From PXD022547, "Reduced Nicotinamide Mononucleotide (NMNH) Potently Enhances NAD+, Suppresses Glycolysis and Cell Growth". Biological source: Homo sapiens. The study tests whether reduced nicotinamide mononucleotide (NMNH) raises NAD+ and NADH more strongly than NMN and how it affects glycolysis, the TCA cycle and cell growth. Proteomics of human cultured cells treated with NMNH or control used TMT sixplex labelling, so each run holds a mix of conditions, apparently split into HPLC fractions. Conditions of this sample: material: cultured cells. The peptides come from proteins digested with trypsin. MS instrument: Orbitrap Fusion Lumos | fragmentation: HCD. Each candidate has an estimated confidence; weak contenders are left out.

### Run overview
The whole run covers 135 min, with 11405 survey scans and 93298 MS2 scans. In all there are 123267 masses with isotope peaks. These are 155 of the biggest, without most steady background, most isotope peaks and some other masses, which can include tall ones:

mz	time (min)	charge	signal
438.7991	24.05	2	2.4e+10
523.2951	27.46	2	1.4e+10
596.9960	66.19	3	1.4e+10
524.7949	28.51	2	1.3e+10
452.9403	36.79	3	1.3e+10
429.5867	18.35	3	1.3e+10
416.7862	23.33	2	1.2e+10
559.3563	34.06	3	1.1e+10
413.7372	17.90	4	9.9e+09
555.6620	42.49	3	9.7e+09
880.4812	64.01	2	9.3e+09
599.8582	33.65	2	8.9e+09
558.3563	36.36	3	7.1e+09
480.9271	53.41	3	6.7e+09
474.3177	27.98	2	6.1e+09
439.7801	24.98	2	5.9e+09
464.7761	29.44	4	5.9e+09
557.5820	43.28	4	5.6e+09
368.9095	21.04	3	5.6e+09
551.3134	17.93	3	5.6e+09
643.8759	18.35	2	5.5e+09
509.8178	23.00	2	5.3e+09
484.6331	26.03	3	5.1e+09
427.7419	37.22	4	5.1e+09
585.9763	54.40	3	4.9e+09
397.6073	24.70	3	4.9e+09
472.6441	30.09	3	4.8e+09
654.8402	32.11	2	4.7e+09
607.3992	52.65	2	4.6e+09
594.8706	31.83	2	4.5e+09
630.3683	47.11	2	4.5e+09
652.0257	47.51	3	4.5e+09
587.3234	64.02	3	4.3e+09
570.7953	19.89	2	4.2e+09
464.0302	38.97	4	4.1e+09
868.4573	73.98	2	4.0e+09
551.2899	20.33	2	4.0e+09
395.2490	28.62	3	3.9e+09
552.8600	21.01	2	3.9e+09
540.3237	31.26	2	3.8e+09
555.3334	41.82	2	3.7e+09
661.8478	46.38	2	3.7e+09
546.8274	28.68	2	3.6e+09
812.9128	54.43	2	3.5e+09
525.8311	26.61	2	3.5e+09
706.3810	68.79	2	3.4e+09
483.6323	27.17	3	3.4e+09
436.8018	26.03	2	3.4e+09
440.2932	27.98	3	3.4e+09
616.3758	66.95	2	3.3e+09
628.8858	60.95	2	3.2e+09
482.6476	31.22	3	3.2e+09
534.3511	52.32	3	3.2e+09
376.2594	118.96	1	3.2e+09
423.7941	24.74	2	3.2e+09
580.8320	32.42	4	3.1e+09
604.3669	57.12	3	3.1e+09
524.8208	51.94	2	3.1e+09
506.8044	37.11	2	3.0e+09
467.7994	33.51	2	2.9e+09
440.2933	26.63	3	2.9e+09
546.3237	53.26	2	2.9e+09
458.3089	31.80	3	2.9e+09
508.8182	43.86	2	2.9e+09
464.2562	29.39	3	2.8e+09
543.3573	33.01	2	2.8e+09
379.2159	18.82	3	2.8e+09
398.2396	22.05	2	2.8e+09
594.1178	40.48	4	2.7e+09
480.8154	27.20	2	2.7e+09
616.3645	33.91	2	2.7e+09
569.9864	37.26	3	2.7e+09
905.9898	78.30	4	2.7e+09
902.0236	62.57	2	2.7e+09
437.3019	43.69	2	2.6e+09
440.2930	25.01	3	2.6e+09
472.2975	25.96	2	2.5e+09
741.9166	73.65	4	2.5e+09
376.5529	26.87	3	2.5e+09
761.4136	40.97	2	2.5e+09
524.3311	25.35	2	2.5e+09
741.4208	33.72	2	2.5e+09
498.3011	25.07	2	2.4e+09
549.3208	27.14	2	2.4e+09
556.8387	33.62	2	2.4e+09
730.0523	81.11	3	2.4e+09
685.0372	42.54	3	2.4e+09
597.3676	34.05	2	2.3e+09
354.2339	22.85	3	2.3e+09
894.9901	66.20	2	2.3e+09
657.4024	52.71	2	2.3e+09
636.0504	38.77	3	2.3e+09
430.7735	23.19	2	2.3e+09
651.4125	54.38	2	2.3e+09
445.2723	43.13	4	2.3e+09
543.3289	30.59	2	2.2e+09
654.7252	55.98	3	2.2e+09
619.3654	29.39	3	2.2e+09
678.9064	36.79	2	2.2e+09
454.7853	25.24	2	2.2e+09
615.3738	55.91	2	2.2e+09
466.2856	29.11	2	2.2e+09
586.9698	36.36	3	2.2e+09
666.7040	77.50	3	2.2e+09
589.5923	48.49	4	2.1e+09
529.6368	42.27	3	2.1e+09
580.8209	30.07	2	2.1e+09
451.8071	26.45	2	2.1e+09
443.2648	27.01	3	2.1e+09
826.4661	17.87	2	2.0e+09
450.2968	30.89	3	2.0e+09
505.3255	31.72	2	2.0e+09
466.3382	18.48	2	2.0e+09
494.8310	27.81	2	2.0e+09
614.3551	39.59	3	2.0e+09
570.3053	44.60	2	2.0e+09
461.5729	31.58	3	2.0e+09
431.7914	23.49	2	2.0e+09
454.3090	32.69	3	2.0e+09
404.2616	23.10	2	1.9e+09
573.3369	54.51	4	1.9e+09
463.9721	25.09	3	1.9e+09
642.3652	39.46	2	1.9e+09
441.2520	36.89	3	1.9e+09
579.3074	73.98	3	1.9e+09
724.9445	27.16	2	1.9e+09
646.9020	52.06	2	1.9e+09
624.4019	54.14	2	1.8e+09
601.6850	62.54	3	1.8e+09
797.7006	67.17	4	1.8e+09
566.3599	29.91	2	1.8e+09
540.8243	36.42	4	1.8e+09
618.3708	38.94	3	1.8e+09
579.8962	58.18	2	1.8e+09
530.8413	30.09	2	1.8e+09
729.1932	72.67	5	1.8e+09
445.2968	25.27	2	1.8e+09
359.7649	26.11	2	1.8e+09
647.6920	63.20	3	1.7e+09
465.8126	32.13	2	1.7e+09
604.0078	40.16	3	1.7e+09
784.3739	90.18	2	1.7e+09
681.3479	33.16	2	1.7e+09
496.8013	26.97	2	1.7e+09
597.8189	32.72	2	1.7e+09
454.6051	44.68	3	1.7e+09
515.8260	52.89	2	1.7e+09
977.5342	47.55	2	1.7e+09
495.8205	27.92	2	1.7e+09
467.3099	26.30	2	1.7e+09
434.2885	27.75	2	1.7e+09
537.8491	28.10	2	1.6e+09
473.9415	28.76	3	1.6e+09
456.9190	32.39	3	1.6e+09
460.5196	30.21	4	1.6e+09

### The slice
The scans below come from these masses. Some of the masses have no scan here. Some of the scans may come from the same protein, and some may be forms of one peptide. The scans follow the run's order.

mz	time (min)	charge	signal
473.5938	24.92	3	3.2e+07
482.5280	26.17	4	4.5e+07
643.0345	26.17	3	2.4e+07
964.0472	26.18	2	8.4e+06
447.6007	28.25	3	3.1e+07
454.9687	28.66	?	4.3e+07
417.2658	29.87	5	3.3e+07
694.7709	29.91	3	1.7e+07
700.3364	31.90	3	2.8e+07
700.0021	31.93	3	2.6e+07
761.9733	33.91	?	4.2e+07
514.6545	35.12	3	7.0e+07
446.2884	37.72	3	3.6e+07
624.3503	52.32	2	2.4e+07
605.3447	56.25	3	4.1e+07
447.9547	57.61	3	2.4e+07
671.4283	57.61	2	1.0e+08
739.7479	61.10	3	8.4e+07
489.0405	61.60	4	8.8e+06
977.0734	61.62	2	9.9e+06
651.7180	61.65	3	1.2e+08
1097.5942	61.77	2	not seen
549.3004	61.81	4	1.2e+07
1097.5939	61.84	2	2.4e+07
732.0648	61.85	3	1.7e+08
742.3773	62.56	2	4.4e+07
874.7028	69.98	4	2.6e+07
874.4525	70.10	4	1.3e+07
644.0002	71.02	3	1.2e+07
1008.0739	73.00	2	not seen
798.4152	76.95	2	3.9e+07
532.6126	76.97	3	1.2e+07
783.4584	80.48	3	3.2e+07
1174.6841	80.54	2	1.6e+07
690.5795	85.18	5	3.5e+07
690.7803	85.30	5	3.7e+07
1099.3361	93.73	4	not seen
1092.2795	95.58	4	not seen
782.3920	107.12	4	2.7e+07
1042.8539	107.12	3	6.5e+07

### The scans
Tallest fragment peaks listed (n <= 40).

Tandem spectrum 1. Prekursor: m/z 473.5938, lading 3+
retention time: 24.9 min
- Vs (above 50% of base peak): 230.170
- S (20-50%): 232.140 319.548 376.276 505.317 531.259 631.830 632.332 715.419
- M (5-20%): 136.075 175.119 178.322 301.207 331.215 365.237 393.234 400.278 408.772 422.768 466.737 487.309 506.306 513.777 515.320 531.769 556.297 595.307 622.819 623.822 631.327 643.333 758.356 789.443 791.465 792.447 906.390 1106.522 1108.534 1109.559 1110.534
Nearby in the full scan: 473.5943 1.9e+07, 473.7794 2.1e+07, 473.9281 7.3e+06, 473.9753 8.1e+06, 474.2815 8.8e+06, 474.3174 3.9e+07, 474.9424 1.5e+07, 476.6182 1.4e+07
What it could be: {"[+229.1629]-YYSDREK[+229.1629]": "99%"}
Protein: Chromodomain-helicase-DNA-binding protein 1 (CHD1, O14646)
Interpreted peaks:
Y immonium 136.08
whole tag 230.17
y3^2 331.22
a1 365.24
y1 376.28
b1 393.23
y2-H2O 487.31
y2 505.32
y6^2 513.78
b2 556.30
b3 643.33
b4 758.36

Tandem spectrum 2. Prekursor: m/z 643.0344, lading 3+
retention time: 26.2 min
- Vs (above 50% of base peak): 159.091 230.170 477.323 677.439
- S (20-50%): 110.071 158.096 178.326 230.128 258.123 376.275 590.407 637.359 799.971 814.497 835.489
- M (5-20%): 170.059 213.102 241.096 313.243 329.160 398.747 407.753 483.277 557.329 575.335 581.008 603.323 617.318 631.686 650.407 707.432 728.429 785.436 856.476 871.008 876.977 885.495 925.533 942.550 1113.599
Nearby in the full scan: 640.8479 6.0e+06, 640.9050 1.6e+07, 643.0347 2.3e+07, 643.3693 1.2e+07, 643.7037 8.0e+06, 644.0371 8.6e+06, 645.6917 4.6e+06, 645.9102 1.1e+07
What it could be: {"WAAGQNK[+229.1629]QHSITK[+229.1629]": "99%"}
Protein: Endothelial differentiation-related factor 1 (EDF1, O60869)
Interpreted peaks:
H immonium 110.07
W immonium 159.09
a2 230.13
whole tag 230.17
b2 258.12
b3 329.16
y1 376.28
y5-H2O^2 398.75
y5^2 407.75
y2 477.32
y11^3 557.33
y12^3 581.01
y3 590.41
b9-NH3^2 617.32
parent-NH3^3 637.36
y7^2 650.41
y4 677.44
y8^2 707.43
internal QNK[+229.1629]Q 728.43
y10^2 799.97
y5 814.50
y11^2 835.49
y12^2 871.01
y6-NH3 925.53
y6 942.55
b8 1113.60

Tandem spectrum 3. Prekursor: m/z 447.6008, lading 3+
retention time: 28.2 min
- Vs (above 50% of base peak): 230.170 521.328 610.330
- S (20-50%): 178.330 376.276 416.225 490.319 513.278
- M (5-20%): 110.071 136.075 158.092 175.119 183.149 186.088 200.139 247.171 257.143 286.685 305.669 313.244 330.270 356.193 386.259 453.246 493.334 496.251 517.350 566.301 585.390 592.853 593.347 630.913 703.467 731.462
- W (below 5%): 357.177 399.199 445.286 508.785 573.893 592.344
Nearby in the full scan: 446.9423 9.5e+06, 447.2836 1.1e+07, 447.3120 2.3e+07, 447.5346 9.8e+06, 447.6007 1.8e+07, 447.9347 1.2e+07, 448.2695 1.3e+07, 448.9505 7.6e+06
What it could be: {"K[+229.1629]YPLPPPSGR": "80%", "[+229.1629]-KYPLPPPSGR": "5%"}
Protein: 5'-3' exoribonuclease 2 (XRN2, Q9H0D6)
Interpreted peaks (best match):
Y immonium 136.08
y1-NH3 158.09
y1 175.12
whole tag 230.17
y5^2 257.14
y6^2 305.67
a1 330.27
y4-NH3 399.20
y4 416.23
a2 493.33
y5-NH3 496.25
y5 513.28
b2 521.33
y6 610.33
a4 703.47
b4 731.46

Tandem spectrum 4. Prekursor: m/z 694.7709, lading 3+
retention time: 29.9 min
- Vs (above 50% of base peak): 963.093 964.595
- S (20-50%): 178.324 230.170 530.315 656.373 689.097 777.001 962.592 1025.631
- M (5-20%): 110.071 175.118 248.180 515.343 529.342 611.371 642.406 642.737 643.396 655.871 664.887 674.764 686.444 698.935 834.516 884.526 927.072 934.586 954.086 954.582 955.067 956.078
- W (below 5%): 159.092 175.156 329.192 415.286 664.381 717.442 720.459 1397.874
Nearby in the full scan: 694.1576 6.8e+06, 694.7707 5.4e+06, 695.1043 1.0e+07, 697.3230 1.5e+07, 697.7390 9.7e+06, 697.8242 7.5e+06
What it could be: {"GK[+229.1629]DIGK[+229.1629]PIEK[+229.1629]GPR": "99%"}
Protein: Endothelial differentiation-related factor 1 (EDF1, O60869)
Interpreted peaks:
y1 175.12
whole tag 230.17
y3 329.19
b2 415.29
b6^2 529.34
b3 530.32
b4 643.40
y4 686.44
parent-NH3^3 689.10
b9^2 698.94
y9^2 720.46
y10^2 777.00
y11^2 834.52
y7 1025.63

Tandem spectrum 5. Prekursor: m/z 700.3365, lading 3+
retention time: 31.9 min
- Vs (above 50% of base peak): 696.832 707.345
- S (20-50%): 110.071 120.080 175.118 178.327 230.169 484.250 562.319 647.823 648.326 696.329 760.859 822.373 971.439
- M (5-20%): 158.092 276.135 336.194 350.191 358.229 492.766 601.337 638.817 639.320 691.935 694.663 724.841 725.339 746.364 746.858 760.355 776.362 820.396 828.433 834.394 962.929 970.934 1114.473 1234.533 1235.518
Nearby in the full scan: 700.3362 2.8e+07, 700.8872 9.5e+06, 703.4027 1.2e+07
What it could be: {"[+229.1629]-GAFGHERYEN[+0.9840]GAFQER as its M+1 isotope": "90%"}
Protein: Thymidylate kinase (DTYMK, P23919)
Interpreted peaks:
H immonium 110.07
F immonium 120.08
y1-NH3 158.09
y1 175.12
whole tag 230.17
internal FQ 276.14
b5^2 350.19
b2 358.23
b7-NH3^2 484.25
b7^2 492.77
b4 562.32
b9^2 638.82
b9^2 13C 639.32
b10^2 696.33
b10^2 13C 696.83
y6 707.35
b11^2 724.84
b11^2 13C 725.34
b12^2 760.36
b12^2 13C 760.86
y7 822.37
y9 1114.47

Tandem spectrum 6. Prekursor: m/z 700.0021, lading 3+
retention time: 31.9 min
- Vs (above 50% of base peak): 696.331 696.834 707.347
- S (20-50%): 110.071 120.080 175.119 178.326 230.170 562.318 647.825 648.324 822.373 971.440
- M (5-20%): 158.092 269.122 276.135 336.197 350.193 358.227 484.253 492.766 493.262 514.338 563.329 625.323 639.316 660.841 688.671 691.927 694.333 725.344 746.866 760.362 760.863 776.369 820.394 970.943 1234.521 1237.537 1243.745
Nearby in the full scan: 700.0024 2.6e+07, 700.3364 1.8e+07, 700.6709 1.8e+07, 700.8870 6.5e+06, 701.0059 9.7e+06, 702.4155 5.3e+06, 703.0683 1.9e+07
What it could be: {"[+229.1629]-GAFGHERYEN[+0.9840]GAFQER": "99%"}
Protein: Thymidylate kinase (DTYMK, P23919)
Interpreted peaks:
H immonium 110.07
F immonium 120.08
y1-NH3 158.09
y1 175.12
whole tag 230.17
internal FQ 276.14
b5^2 350.19
b2 358.23
b7-NH3^2 484.25
b7^2 492.77
b4 562.32
parent-NH3^3 694.33
b10^2 696.33
b10^2 13C 696.83
y6 707.35
b12^2 760.36
b12^2 13C 760.86
y7 822.37

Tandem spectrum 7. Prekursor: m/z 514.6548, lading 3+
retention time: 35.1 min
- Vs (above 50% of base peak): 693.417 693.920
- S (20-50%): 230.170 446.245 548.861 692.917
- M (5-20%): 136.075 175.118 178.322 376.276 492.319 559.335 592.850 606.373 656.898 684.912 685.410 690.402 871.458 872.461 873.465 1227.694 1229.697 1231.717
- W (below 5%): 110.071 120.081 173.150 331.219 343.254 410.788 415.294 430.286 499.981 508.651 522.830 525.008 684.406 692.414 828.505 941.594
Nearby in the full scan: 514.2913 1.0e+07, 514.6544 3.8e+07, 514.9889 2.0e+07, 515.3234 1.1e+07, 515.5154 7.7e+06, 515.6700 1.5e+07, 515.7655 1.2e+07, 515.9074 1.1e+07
What it could be: {"[+229.1629]-TDIYSK[+229.1629]K[+229.1629]": "99%"}
Protein: SWI/SNF complex subunit SMARCC1 (SMARCC1, Q92922)
Interpreted peaks:
Y immonium 136.08
whole tag 230.17
b1 331.22
y1 376.28
y3^2 410.79
b2 446.25
y4^2 492.32
parent-H2O^3 508.65
y5^2 548.86
b3 559.34
y6^2 606.37

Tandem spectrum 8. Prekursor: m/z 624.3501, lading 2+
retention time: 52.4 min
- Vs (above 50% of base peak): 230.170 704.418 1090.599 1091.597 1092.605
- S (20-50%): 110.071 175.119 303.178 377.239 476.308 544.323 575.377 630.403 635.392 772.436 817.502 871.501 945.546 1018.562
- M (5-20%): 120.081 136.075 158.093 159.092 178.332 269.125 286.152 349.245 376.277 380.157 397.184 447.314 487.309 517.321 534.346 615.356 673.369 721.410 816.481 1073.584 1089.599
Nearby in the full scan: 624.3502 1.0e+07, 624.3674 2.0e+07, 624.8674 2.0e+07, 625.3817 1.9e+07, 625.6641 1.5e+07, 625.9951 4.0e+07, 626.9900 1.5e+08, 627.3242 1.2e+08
What it could be: {"[+229.1629]-SLSLWEQR": "99%"}
Protein: Ras and Rab interactor 1 (RIN1, Q13671)
Interpreted peaks:
y1-NH3 158.09
W immonium 159.09
y1 175.12
whole tag 230.17
y2-NH3 286.15
y2 303.18
b3 517.32
b4 630.40
b5 816.48
b7 1073.58
Looks chimeric with: [+229.1629]-FVVELQQR, 2+, precursor 624.37. Ions: b2 476.31, y4 544.32, b3 575.38, b4 704.42, y6 772.44, b5 817.50, y7 871.50

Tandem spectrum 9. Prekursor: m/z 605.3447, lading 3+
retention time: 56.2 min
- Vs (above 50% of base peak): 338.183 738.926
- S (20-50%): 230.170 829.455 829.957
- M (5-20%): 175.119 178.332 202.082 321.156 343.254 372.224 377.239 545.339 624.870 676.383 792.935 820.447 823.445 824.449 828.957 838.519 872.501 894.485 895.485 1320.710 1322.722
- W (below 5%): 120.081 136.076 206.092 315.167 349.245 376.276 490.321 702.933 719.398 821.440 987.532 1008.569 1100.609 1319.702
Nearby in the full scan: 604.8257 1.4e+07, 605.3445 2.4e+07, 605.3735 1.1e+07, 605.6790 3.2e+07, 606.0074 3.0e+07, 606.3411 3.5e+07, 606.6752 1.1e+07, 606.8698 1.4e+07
What it could be: {"[+229.1629]-FLDASGAK[+229.1629]LDYR": "99%"}
Protein: eIF5-mimic protein 2 (BZW1, Q7L1Q6)
Interpreted peaks:
F immonium 120.08
Y immonium 136.08
y1 175.12
whole tag 230.17
y2-NH3 321.16
y2 338.18
a1 349.25
b1 377.24
b2 490.32
b8^2 624.87
b4 676.38
y11^2 719.40
b10^2 738.93

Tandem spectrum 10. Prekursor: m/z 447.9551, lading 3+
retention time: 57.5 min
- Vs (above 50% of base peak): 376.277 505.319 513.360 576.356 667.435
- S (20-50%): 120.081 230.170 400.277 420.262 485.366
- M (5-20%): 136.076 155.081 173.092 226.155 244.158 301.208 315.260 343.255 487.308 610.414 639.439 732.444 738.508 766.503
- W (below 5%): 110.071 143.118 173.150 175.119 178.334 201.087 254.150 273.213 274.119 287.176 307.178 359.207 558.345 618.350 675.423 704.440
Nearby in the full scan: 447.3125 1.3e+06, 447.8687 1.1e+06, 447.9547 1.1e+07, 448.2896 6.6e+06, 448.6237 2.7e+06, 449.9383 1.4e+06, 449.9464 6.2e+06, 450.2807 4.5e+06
What it could be: {"[+229.1629]-IGLPGVAEK[+229.1629]": "99%"}
Protein: Exosome complex component RRP46 (EXOSC5, Q9NQT4)
Interpreted peaks:
internal PG 155.08
internal AE-CO 173.09
internal AE 201.09
whole tag 230.17
y2-H2O^2 244.16
internal PGV 254.15
a1 315.26
b1 343.26
y1 376.28
b2 400.28
a3 485.37
y2-H2O 487.31
y2 505.32
b3 513.36
y3-H2O 558.35
y3 576.36
b4 610.41
a5 639.44
b5 667.44
y4 675.42
y5 732.44
a6 738.51
b6 766.50

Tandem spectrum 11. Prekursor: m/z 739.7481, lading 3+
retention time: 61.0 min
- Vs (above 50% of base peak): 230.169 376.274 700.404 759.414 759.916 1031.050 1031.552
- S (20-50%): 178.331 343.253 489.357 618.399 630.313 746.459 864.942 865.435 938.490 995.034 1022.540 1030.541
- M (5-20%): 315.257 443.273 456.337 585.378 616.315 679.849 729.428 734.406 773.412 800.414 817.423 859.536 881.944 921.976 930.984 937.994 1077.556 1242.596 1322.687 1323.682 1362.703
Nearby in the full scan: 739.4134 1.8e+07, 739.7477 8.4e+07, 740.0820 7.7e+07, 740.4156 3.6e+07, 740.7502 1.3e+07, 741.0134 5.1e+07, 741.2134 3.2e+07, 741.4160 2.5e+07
What it could be: {"[+229.1629]-LIEDGRGC[+57.0215]EVIQEIK[+229.1629]": "99%"}
Protein: RNA-binding protein RO60 (RO60, P10155)
Interpreted peaks:
whole tag 230.17
a1 315.26
b1 343.25
y1 376.27
b2 456.34
y2 489.36
b3 585.38
y3 618.40
b9^2 630.31
b10^2 679.85
b4 700.40
y4-NH3 729.43
y4 746.46
y11^2 759.41
y11^2 13C 759.92
b12^2 800.41
y5 859.54
b13^2 864.94
y14^2 937.99
y14^2 13C 938.49
b9-NH3 1242.60

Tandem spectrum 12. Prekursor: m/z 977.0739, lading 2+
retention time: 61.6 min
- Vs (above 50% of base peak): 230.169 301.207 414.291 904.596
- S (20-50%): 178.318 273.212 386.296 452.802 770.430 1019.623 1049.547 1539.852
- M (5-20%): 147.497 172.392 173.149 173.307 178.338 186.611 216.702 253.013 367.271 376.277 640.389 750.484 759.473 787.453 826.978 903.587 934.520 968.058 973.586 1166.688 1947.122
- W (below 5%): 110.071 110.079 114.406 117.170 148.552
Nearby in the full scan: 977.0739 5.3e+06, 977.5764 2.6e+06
What it could be: {"[+229.1629]-ALPEFFN[+0.9840]GK[+229.1629]NK[+229.1629]": "99%"}
Protein: SWI/SNF complex subunit SMARCC1 (SMARCC1, Q92922) (or a close relative)
Interpreted peaks:
whole tag 230.17
a1 273.21
b1 301.21
y1 376.28
a2 386.30
b2 414.29
b4 640.39
y9^2 770.43
b5 787.45
y10^2 826.98
y4 904.60
b6 934.52
parent-H2O^2 968.06
y5 1019.62
b7 1049.55
y6 1166.69
y9 1539.85

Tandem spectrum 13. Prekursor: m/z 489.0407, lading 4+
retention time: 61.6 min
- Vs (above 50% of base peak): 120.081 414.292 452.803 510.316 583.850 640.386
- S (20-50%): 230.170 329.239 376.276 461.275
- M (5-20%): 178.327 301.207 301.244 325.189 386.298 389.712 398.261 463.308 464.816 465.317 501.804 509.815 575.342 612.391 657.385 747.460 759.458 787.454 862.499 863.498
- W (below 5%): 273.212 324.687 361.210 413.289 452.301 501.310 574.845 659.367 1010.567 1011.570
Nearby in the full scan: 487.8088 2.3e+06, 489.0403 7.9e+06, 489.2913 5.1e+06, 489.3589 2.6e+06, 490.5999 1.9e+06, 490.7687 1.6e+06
Same neutral mass as scan 12, at another charge and at about the same time. The peaks in common include that scan's b1, b2, b4, b5 and y1.
What it could be: {"[+229.1629]-ALPEFFN[+0.9840]GK[+229.1629]NK[+229.1629]": "98%"}
Protein: SWI/SNF complex subunit SMARCC1 (SMARCC1, Q92922) (or a close relative)
Interpreted peaks:
F immonium 120.08
whole tag 230.17
a1 273.21
b1 301.21
y1 376.28
a2 386.30
b2 414.29
y4^2 452.80
y5-NH3^2 501.80
y5^2 510.32
y6-NH3^2 575.34
y6^2 583.85
a4 612.39
b4 640.39
y7^2 657.39
a5 759.46
b5 787.45

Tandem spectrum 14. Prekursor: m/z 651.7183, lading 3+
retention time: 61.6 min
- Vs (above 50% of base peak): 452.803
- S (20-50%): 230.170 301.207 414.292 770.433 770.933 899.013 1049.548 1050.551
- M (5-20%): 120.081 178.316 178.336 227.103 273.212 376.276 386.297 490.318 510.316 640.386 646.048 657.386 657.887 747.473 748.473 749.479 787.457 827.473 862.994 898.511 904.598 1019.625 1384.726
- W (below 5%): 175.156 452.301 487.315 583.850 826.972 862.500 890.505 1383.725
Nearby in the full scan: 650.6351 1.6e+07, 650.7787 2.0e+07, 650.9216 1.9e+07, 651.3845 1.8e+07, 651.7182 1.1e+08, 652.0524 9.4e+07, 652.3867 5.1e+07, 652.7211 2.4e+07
The same neutral mass as scan 12, in a different charge state and at about the same time. Recurring here: that scan's b4, b5, b7, y1, y4, y5, y9^2 and y10^2.
What it could be: {"[+229.1629]-ALPEFFN[+0.9840]GK[+229.1629]NK[+229.1629]": "99%"}
Protein: SWI/SNF complex subunit SMARCC1 (SMARCC1, Q92922) (or a close relative)
Interpreted peaks:
F immonium 120.08
internal PE 227.10
whole tag 230.17
a1 273.21
b1 301.21
y1 376.28
a2 386.30
b2 414.29
y4^2 452.80
y2 490.32
y5^2 510.32
y6^2 583.85
b4 640.39
parent-NH3^3 646.05
y7^2 657.39
y7^2 13C 657.89
y9^2 770.43
y9^2 13C 770.93
b5 787.46
y10^2 826.97
y4 904.60
y5 1019.63
b7 1049.55
b7 13C 1050.55

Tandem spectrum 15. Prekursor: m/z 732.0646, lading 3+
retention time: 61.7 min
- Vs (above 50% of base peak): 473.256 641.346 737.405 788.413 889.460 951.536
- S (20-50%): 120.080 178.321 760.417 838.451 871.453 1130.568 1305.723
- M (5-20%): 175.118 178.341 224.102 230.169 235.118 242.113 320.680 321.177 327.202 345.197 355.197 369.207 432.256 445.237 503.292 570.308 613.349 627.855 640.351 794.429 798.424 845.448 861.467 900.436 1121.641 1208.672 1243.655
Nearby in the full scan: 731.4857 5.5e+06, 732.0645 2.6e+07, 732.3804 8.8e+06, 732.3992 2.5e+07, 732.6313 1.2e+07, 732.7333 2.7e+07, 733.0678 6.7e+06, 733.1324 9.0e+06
What it could be: {"[+229.1629]-DQPAFTPSGILTPHALGSR": "99%"}
Protein: 5'-3' exoribonuclease 2 (XRN2, Q9H0D6)
Interpreted peaks:
F immonium 120.08
y1 175.12
internal PSG-H2O 224.10
whole tag 230.17
internal PH 235.12
internal PSG 242.11
y6^2 320.68
b1 345.20
internal PSGI 355.20
y7^2 369.21
y4 432.26
b2 473.26
y5 503.29
b3 570.31
a4 613.35
y6 640.35
b4 641.35
y7 737.41
a5 760.42
b5 788.41
y8 838.45
y17^2 861.47
b6-H2O 871.45
b6 889.46
y9 951.54
y11 1121.64
b9 1130.57
y12 1208.67
b10 1243.66
y13 1305.72

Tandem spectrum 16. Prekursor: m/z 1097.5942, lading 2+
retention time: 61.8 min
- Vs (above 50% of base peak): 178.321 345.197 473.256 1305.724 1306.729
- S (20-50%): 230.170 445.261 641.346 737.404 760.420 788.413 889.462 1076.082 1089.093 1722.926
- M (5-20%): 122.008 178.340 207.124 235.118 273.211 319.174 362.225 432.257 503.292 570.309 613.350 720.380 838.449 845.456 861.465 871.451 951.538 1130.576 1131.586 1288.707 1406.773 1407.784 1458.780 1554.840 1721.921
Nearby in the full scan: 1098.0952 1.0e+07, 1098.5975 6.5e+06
The same neutral mass as scan 15, in a different charge state and at about the same time. The peaks in common include that scan's b9, y4, y5, y7, y8, y9, y13 and y17^2.
What it could be: {"[+229.1629]-DQPAFTPSGILTPHALGSR": "99%"}
Protein: 5'-3' exoribonuclease 2 (XRN2, Q9H0D6)
Interpreted peaks:
internal PH-CO 207.12
whole tag 230.17
internal PH 235.12
y3 319.17
b1 345.20
y4 432.26
a2 445.26
b2 473.26
y5 503.29
b3 570.31
a4 613.35
b4 641.35
y7-NH3 720.38
y7 737.40
a5 760.42
b5 788.41
y8 838.45
y17^2 861.47
b6-H2O 871.45
b6 889.46
y9 951.54
b9 1130.58
b9 13C 1131.59
y13-NH3 1288.71
y13 1305.72
y13 13C 1306.73
y14 1406.77
y14 13C 1407.78
b13 1554.84
y17 1721.92
y17 13C 1722.93

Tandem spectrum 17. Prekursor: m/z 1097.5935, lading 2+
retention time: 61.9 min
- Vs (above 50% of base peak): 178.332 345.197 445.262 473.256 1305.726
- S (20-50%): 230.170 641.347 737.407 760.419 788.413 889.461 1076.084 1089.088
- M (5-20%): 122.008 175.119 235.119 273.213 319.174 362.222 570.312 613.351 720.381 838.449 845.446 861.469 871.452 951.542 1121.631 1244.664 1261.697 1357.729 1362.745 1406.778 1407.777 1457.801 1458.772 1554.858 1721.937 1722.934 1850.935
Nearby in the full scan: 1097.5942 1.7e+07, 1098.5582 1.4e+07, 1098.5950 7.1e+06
The same neutral mass as scan 15, at another charge and at about the same time. Recurring here: scan 15's b6, y1, y7, y8, y9, y11, y13 and y17^2.
What it could be: {"[+229.1629]-DQPAFTPSGILTPHALGSR": "99%"}
Protein: 5'-3' exoribonuclease 2 (XRN2, Q9H0D6)
Interpreted peaks:
y1 175.12
whole tag 230.17
internal PH 235.12
y3 319.17
b1 345.20
a2 445.26
b2 473.26
b3 570.31
a4 613.35
b4 641.35
y7-NH3 720.38
y7 737.41
a5 760.42
b5 788.41
y8 838.45
y17^2 861.47
b6-H2O 871.45
b6 889.46
y9 951.54
parent-NH3^2 1089.09
y11 1121.63
y13 1305.73
y14 1406.78
y14 13C 1407.78
b12 1457.80
b13 1554.86
y17 1721.94
y17 13C 1722.93

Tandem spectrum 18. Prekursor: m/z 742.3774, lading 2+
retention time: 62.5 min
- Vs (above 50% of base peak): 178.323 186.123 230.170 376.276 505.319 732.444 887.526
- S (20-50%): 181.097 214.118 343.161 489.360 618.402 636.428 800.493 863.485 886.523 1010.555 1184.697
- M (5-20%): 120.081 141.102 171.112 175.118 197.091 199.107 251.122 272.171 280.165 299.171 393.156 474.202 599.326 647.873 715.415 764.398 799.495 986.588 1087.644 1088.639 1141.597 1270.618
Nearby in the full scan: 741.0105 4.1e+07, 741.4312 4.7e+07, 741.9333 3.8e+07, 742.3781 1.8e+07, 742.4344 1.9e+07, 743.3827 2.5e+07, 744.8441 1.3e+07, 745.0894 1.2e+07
What it could be: {"NVEMFMNIEK[+229.1629]": "99%"}
Protein: SWI/SNF complex subunit SMARCC1 (SMARCC1, Q92922)
Interpreted peaks:
F immonium 120.08
a2 186.12
b2-NH3 197.09
b2 214.12
whole tag 230.17
b3 343.16
y1 376.28
internal FMN 393.16
b4 474.20
y2 505.32
y3 618.40
y4-NH3 715.42
y4 732.44
y5 863.49
y6 1010.56
y7 1141.60

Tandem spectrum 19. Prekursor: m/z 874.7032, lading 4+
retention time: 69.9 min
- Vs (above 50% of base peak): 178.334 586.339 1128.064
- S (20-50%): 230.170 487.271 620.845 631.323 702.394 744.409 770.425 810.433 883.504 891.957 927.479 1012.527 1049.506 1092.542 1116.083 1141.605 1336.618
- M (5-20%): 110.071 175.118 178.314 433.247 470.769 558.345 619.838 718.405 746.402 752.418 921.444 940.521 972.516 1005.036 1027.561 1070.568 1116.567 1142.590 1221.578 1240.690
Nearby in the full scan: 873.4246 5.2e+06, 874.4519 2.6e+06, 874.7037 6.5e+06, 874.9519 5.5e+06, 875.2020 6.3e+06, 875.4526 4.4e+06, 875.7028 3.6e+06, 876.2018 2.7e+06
What it could be: {"[+229.1629]-EQVPSLGSNVAC[+57.0215]GLAYTDYHK[+229.1629]AAMGLGAR as its M+1 isotope": "99%"}
Protein: 2-hydroxyacyl-CoA lyase 2 (ILVBL, A1L0T0)
Interpreted peaks:
H immonium 110.07
y1 175.12
whole tag 230.17
b2 487.27
a3 558.35
b3 586.34
y11^2 702.39
y8 746.40
b5-H2O 752.42
b5 770.43
y13^2 810.43
b6 883.50
y14^2 891.96
y15^2 927.48
b7 940.52
y17^2 1012.53
b8 1027.56
y18^2 1092.54
y19^2 1128.06
b9 1141.61
b10 1240.69

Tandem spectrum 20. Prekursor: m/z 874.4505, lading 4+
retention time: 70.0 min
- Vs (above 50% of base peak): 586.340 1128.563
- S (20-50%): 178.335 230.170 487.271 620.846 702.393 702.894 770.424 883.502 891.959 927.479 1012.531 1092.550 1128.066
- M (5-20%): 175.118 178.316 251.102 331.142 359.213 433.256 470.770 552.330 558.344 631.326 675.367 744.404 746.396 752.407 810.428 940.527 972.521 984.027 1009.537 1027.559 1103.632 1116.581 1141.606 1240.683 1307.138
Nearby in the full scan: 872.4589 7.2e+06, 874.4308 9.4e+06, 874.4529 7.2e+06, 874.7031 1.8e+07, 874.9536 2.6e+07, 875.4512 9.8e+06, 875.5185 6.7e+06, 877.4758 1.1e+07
What it could be: {"[+229.1629]-EQVPSLGSNVAC[+57.0215]GLAYTDYHK[+229.1629]AAMGLGAR": "99%"}
Protein: 2-hydroxyacyl-CoA lyase 2 (ILVBL, A1L0T0)
Interpreted peaks:
y1 175.12
whole tag 230.17
internal VAC[+57.0215] 331.14
b1 359.21
b2 487.27
y9^2 552.33
a3 558.34
b3 586.34
y7 675.37
y11^2 702.39
y11^2 13C 702.89
y8 746.40
b5-H2O 752.41
b5 770.42
y13^2 810.43
b6 883.50
y14^2 891.96
y15^2 927.48
b7 940.53
y16^2 984.03
y17^2 1012.53
b8 1027.56
y18^2 1092.55
y19^2 1128.07
y19^2 13C 1128.56
b9 1141.61
b10 1240.68

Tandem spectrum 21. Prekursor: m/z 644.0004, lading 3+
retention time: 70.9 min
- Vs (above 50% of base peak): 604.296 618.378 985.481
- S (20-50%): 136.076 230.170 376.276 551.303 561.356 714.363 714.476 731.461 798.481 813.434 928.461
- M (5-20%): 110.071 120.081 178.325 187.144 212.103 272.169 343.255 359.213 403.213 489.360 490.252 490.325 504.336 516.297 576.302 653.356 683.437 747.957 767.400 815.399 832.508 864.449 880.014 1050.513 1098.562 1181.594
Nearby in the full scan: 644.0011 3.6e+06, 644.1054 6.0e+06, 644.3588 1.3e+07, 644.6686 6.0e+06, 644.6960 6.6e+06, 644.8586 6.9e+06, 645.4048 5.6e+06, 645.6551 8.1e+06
What it could be: {"[+229.1629]-IFQMDEGLNHIMPR": "99%"}
Protein: Ubiquitin carboxyl-terminal hydrolase 4 (USP4, Q13107)
Interpreted peaks:
H immonium 110.07
F immonium 120.08
whole tag 230.17
y2 272.17
b1 343.26
y3 403.21
b2 490.33
y4 516.30
b3 618.38
y5 653.36
y6 767.40
b5 864.45
b7 1050.51

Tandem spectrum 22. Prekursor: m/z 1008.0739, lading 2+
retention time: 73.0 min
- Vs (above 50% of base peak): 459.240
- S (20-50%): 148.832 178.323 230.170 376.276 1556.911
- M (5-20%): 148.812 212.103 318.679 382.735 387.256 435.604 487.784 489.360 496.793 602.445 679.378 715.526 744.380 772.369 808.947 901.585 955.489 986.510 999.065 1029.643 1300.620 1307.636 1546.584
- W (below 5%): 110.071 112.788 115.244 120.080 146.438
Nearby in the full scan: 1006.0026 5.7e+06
What it could be: {"[+229.1629]-GGDPSETLQGELILK[+229.1629]": "99%"}
Protein: Rho guanine nucleotide exchange factor 18 (ARHGEF18, Q6ZSZ5)
Interpreted peaks:
whole tag 230.17
y1 376.28
b3 459.24
y2 489.36
y3 602.45
y4 715.53
b6 772.37
y6 901.59
parent-H2O^2 999.07
y7 1029.64
b11 1300.62
y12 1556.91

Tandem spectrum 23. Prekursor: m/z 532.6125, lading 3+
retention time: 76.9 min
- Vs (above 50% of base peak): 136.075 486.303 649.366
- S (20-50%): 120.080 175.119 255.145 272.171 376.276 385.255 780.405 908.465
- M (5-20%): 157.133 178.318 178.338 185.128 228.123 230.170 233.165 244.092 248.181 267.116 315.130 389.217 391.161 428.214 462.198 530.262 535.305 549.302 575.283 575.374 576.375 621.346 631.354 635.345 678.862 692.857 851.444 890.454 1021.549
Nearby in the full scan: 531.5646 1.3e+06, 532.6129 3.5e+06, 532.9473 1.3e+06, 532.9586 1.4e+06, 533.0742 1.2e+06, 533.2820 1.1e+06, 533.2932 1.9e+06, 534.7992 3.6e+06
What it could be: {"IADQFLGAMYTLPR": "99%"}
Protein: Lysine-specific histone demethylase 1A (KDM1A, O60341)
Interpreted peaks:
F immonium 120.08
Y immonium 136.08
a2 157.13
y1 175.12
b2 185.13
internal DQ 244.09
y2-NH3 255.15
y2 272.17
internal ADQ 315.13
y3 385.26
internal QFL 389.22
internal DQF 391.16
b4 428.21
internal ADQF 462.20
y4 486.30
b5 575.28
y5-H2O 631.35
y5 649.37
y6 780.41
y7 851.44
y8-H2O 890.45
y8 908.47
y9 1021.55

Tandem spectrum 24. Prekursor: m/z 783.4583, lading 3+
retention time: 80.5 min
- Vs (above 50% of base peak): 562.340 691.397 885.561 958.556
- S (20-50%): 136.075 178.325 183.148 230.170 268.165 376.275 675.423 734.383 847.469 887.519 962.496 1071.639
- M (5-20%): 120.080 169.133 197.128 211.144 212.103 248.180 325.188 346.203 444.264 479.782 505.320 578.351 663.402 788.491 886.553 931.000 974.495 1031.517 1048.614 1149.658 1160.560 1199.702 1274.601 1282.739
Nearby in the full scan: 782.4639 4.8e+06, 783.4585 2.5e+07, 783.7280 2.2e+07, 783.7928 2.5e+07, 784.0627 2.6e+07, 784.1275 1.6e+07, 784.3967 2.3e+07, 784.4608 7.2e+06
What it could be: {"[+42.0106]-AGYK[+229.1629]PVAIQTYPILGEK[+229.1629]": "99%"}
Protein: U3 small nucleolar RNA-associated protein 15 homolog (UTP15, Q8TED0)
Interpreted peaks:
Y immonium 136.08
internal PV-CO 169.13
internal PI-CO 183.15
internal PV 197.13
internal PI 211.14
whole tag 230.17
internal PVA 268.17
b4^2 346.20
y1 376.28
b6^2 444.26
b7^2 479.78
y2 505.32
y3 562.34
internal GYK[+229.1629] 578.35
a4 663.40
y4 675.42
b4 691.40
y6 885.56
b6 887.52
b7 958.56
y7 1048.61
b8 1071.64
b9 1199.70
b10-H2O 1282.74

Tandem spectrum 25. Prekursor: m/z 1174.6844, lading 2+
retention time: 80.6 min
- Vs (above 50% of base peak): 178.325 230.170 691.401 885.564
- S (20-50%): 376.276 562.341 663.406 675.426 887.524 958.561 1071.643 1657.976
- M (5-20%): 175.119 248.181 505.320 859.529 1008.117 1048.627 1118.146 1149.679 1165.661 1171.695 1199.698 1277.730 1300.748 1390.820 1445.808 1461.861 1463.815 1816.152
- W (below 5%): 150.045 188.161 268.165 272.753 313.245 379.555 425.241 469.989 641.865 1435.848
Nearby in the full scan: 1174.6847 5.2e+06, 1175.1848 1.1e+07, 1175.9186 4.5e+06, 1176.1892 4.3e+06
Same neutral mass as scan 24, in a different charge state and at about the same time. Recurring here: that scan's b8, b9, y1, y2, y3, y4, y6 and y7.
What it could be: {"[+42.0106]-AGYK[+229.1629]PVAIQTYPILGEK[+229.1629]": "99%"}
Protein: U3 small nucleolar RNA-associated protein 15 homolog (UTP15, Q8TED0)
Interpreted peaks:
whole tag 230.17
internal PVA 268.17
y1 376.28
y2 505.32
y3 562.34
a4 663.41
y4 675.43
b4 691.40
a6 859.53
y6 885.56
b6 887.52
b7 958.56
y14^2 1008.12
y7 1048.63
b8 1071.64
y8 1149.68
b9 1199.70
y9 1277.73
b10 1300.75
y10 1390.82
b11-H2O 1445.81
y11 1461.86
b11 1463.82
y13 1657.98

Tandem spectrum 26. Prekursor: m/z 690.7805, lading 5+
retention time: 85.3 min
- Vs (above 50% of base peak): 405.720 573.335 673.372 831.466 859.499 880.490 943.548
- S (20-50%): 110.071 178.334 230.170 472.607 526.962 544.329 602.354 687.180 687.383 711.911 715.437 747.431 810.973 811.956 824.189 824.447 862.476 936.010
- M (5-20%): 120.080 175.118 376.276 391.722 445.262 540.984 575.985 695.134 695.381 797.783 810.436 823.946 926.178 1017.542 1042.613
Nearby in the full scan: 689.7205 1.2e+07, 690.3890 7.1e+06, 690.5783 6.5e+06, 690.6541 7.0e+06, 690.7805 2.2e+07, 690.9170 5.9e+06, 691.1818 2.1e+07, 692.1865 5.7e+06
What it could be: {"[+229.1629]-QSVEHFTK[+229.1629]YFTEAGLK[+229.1629]ELSEYVR as its M+1 isotope": "99%"}
Protein: eIF5-mimic protein 2 (BZW1, Q7L1Q6)
Interpreted peaks:
H immonium 110.07
F immonium 120.08
y1 175.12
whole tag 230.17
b5^2 405.72
b2 445.26
b8^3 472.61
b9^3 526.96
b3 544.33
b10^3 575.99
b4 673.37
parent-NH3^5 687.18
parent-NH3^5 13C 687.38
y10^2 711.91
y11^2 747.43
y16^3 797.78
b5 810.44
y12^2 811.96
y17^3 831.47
y13^2 862.48
y18^3 880.49
y19^3 926.18
y14^2 936.01
y15^2 1017.54

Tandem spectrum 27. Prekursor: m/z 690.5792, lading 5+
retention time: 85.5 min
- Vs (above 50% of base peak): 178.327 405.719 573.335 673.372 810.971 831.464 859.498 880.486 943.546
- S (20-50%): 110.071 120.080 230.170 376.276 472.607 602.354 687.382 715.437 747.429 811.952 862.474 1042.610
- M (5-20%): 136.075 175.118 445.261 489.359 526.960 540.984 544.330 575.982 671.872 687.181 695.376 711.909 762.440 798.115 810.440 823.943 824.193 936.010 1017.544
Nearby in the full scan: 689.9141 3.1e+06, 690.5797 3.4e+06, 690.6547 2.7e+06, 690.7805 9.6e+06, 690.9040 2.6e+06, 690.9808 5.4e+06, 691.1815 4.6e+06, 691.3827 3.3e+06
What it could be: {"[+229.1629]-QSVEHFTK[+229.1629]YFTEAGLK[+229.1629]ELSEYVR": "99%"}
Protein: eIF5-mimic protein 2 (BZW1, Q7L1Q6)
Interpreted peaks:
H immonium 110.07
F immonium 120.08
Y immonium 136.08
y1 175.12
whole tag 230.17
b5^2 405.72
b2 445.26
b8^3 472.61
b9^3 526.96
b3 544.33
b10^3 575.98
b4 673.37
parent-NH3^5 687.18
parent-NH3^5 13C 687.38
y10^2 711.91
y11^2 747.43
b5 810.44
y12^2 811.95
y17^3 831.46
y13^2 862.47
y18^3 880.49
y14^2 936.01
y15^2 1017.54

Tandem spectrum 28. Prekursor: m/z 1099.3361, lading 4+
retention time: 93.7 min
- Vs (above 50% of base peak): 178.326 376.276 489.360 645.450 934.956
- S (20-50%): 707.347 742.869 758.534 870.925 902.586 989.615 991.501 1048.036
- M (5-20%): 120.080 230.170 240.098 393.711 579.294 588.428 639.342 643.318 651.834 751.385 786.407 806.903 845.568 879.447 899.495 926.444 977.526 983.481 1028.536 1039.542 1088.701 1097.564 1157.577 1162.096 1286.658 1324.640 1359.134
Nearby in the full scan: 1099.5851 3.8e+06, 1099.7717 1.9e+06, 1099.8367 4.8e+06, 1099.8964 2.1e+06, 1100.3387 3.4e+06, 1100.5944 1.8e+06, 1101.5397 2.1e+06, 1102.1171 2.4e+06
What it could be: {"[+229.1629]-ANSHFIEEQQAQQQLIVEQQDEQLELVSGSIGVLK[+229.1629]": "99%"}
Protein: Syntaxin-6 (STX6, O43752)
Interpreted peaks:
F immonium 120.08
whole tag 230.17
y1 376.28
b5^2 393.71
y2 489.36
b8^2 579.29
y3 588.43
b4 639.34
b9^2 643.32
y4 645.45
b10^2 707.35
b11^2 742.87
y5 758.53
b5 786.41
b12^2 806.90
y6 845.57
b13^2 870.93
b6 899.50
y7 902.59
b14-NH3^2 926.44
b14^2 934.96
y8 989.62
b15^2 991.50
b7 1028.54
b16-NH3^2 1039.54
b16^2 1048.04
y9 1088.70
b17^2 1097.56
b8 1157.58
b18^2 1162.10

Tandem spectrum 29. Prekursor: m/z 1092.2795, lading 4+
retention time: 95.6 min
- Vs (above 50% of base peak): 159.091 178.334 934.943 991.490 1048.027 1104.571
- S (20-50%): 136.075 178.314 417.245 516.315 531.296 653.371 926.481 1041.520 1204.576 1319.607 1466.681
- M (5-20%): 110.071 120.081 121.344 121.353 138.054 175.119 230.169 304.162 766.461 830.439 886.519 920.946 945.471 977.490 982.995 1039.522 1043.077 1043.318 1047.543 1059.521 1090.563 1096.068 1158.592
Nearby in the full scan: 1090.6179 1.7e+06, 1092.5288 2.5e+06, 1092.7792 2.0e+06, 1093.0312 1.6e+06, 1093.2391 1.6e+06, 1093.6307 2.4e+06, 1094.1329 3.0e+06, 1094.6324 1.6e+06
What it could be: {"[+229.1629]-SVDLGEDNVTEQTNHIIIPSYASWFDYN[+0.9840]C[+57.0215]IHVIER as its M+1 isotope": "90%"}
Protein: SWI/SNF complex subunit SMARCC1 (SMARCC1, Q92922)
Interpreted peaks:
H immonium 110.07
F immonium 120.08
Y immonium 136.08
W immonium 159.09
y1 175.12
whole tag 230.17
y2 304.16
y3 417.25
y4 516.32
b3 531.30
y5 653.37
y6 766.46
b6 830.44
y7 926.48
b15^2 934.94
b7 945.47
b16^2 991.49
b17-NH3^2 1039.52
y8 1041.52
b17^2 1048.03
b8 1059.52
b18-NH3^2 1096.07
b18^2 1104.57
b9 1158.59
y9 1204.58
y10 1319.61
y11 1466.68

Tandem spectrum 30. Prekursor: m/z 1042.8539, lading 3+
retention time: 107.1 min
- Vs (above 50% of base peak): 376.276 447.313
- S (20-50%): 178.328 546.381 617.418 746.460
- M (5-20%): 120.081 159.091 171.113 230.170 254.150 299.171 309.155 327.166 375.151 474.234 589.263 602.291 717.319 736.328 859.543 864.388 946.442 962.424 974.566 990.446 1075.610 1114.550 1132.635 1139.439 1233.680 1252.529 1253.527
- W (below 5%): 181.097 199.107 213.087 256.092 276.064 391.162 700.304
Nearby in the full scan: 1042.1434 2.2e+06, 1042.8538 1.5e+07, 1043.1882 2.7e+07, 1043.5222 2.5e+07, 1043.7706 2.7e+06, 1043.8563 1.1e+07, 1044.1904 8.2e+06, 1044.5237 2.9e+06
What it could be: {"FDPTQFQDC[+57.0215]IIQGLTETGTDLEAVAK[+229.1629]": "99%"}
Protein: eIF5-mimic protein 2 (BZW1, Q7L1Q6)
Interpreted peaks:
F immonium 120.08
internal GL 171.11
internal PT-H2O 181.10
internal PT 199.11
internal DP 213.09
whole tag 230.17
internal DC[+57.0215] 276.06
internal IQG 299.17
internal PTQ-H2O 309.16
internal PTQ 327.17
internal TGTD 375.15
y1 376.28
internal FQD 391.16
y2 447.31
internal PTQF 474.23
y3 546.38
b5 589.26
internal PTQFQ 602.29
y4 617.42
internal PTQFQD 717.32
b6 736.33
y5 746.46
y6 859.54
b7 864.39
y7 974.57
y8 1075.61
y9 1132.64
b9 1139.44
y10 1233.68
b10 1252.53
b10 13C 1253.53

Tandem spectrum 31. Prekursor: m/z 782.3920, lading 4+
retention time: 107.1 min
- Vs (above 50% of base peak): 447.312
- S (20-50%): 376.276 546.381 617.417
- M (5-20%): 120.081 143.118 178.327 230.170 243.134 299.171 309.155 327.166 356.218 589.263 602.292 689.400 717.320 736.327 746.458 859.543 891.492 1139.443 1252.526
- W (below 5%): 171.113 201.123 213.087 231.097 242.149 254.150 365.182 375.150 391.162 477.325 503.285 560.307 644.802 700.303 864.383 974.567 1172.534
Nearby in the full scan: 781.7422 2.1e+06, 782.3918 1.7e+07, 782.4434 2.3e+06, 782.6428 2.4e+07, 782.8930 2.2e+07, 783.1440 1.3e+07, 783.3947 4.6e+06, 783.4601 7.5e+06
The same neutral mass as scan 30, in a different charge state and at about the same time. Shared peaks include that scan's b10, y1, y2, y3, y4, y5, y6 and y7.
What it could be: {"FDPTQFQDC[+57.0215]IIQGLTETGTDLEAVAK[+229.1629]": "90%"}
Protein: eIF5-mimic protein 2 (BZW1, Q7L1Q6)
Interpreted peaks:
F immonium 120.08
internal GL-CO 143.12
internal GL 171.11
internal DP 213.09
whole tag 230.17
internal TE 231.10
internal IQ 242.15
internal LE 243.13
internal IQG 299.17
internal PTQ-H2O 309.16
internal PTQ 327.17
internal TGTD 375.15
y1 376.28
internal FQD 391.16
y2 447.31
y3 546.38
b5 589.26
internal PTQFQ 602.29
y4 617.42
internal PTQFQD 717.32
b6 736.33
y5 746.46
y6 859.54
b7 864.38
y7 974.57
b9 1139.44
b10 1252.53

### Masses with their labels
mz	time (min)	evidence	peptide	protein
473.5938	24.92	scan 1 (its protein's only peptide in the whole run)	[+229.1629]-YYSDREK[+229.1629]	CHD1 (rests on one peptide)
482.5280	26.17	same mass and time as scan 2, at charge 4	WAAGQNK[+229.1629]QHSITK[+229.1629]	EDF1
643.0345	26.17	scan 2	WAAGQNK[+229.1629]QHSITK[+229.1629]	EDF1
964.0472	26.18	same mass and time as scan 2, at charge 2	WAAGQNK[+229.1629]QHSITK[+229.1629]	EDF1
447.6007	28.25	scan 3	K[+229.1629]YPLPPPSGR (site uncertain)	XRN2
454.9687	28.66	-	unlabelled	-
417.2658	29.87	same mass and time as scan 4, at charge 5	GK[+229.1629]DIGK[+229.1629]PIEK[+229.1629]GPR	EDF1
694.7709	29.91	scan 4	GK[+229.1629]DIGK[+229.1629]PIEK[+229.1629]GPR	EDF1
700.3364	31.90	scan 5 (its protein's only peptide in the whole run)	[+229.1629]-GAFGHERYEN[+0.9840]GAFQER as its M+1 isotope	DTYMK (rests on one peptide)
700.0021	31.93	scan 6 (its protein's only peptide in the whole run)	[+229.1629]-GAFGHERYEN[+0.9840]GAFQER	DTYMK (rests on one peptide)
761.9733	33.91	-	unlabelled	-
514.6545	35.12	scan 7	[+229.1629]-TDIYSK[+229.1629]K[+229.1629]	SMARCC1
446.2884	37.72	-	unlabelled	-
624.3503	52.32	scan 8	[+229.1629]-SLSLWEQR	RIN1
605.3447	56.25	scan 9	[+229.1629]-FLDASGAK[+229.1629]LDYR	BZW1
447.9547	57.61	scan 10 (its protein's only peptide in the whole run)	[+229.1629]-IGLPGVAEK[+229.1629]	EXOSC5 (rests on one peptide)
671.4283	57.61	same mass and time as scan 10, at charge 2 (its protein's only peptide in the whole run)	[+229.1629]-IGLPGVAEK[+229.1629]	EXOSC5 (rests on one peptide)
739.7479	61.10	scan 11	[+229.1629]-LIEDGRGC[+57.0215]EVIQEIK[+229.1629]	RO60
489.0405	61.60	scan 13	[+229.1629]-ALPEFFN[+0.9840]GK[+229.1629]NK[+229.1629]	SMARCC1 (or a close relative)
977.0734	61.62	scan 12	[+229.1629]-ALPEFFN[+0.9840]GK[+229.1629]NK[+229.1629]	SMARCC1 (or a close relative)
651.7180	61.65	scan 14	[+229.1629]-ALPEFFN[+0.9840]GK[+229.1629]NK[+229.1629]	SMARCC1 (or a close relative)
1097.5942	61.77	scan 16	[+229.1629]-DQPAFTPSGILTPHALGSR	XRN2
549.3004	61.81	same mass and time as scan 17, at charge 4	[+229.1629]-DQPAFTPSGILTPHALGSR	XRN2
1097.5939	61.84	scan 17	[+229.1629]-DQPAFTPSGILTPHALGSR	XRN2
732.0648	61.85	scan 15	[+229.1629]-DQPAFTPSGILTPHALGSR	XRN2
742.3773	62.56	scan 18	NVEMFMNIEK[+229.1629]	SMARCC1
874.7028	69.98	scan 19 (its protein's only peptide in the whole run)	[+229.1629]-EQVPSLGSNVAC[+57.0215]GLAYTDYHK[+229.1629]AAMGLGAR as its M+1 isotope	ILVBL (rests on one peptide)
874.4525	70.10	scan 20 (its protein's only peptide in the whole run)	[+229.1629]-EQVPSLGSNVAC[+57.0215]GLAYTDYHK[+229.1629]AAMGLGAR	ILVBL (rests on one peptide)
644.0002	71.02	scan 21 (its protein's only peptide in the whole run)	[+229.1629]-IFQMDEGLNHIMPR	USP4 (rests on one peptide)
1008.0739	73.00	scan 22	[+229.1629]-GGDPSETLQGELILK[+229.1629]	ARHGEF18
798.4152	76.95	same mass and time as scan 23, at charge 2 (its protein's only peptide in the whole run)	IADQFLGAMYTLPR	KDM1A (rests on one peptide)
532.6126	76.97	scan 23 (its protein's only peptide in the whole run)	IADQFLGAMYTLPR	KDM1A (rests on one peptide)
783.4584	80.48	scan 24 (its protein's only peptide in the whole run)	[+42.0106]-AGYK[+229.1629]PVAIQTYPILGEK[+229.1629]	UTP15 (rests on one peptide)
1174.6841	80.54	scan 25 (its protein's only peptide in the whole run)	[+42.0106]-AGYK[+229.1629]PVAIQTYPILGEK[+229.1629]	UTP15 (rests on one peptide)
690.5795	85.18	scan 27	[+229.1629]-QSVEHFTK[+229.1629]YFTEAGLK[+229.1629]ELSEYVR	BZW1
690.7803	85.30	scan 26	[+229.1629]-QSVEHFTK[+229.1629]YFTEAGLK[+229.1629]ELSEYVR as its M+1 isotope	BZW1
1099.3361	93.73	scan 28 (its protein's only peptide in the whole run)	[+229.1629]-ANSHFIEEQQAQQQLIVEQQDEQLELVSGSIGVLK[+229.1629]	STX6 (rests on one peptide)
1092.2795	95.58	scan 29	[+229.1629]-SVDLGEDNVTEQTNHIIIPSYASWFDYN[+0.9840]C[+57.0215]IHVIER as its M+1 isotope	SMARCC1
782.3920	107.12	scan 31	FDPTQFQDC[+57.0215]IIQGLTETGTDLEAVAK[+229.1629]	BZW1
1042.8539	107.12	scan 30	FDPTQFQDC[+57.0215]IIQGLTETGTDLEAVAK[+229.1629]	BZW1

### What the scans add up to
- Scans 2 and 4: 2 peptides of Endothelial differentiation-related factor 1 (EDF1, O60869). These scans cover residues 44-56 and 134-146 of its 148 residues.
- Scans 3, 15, 16 and 17: 2 peptides of 5'-3' exoribonuclease 2 (XRN2, Q9H0D6). These scans cover residues 428-446 and 937-946 of its 950 residues.
- Scans 7, 12, 13, 14, 18 and 29: 4 peptides of SWI/SNF complex subunit SMARCC1 (SMARCC1, Q92922). These scans cover residues 148-157, 434-468, 470-480 and 603-609 of its 1105 residues. 1 of the peptides could also come from a close relative.
- Scans 9, 26, 27, 30 and 31: 3 peptides of eIF5-mimic protein 2 (BZW1, Q7L1Q6). These scans cover residues 27-64 and 224-246 of its 419 residues.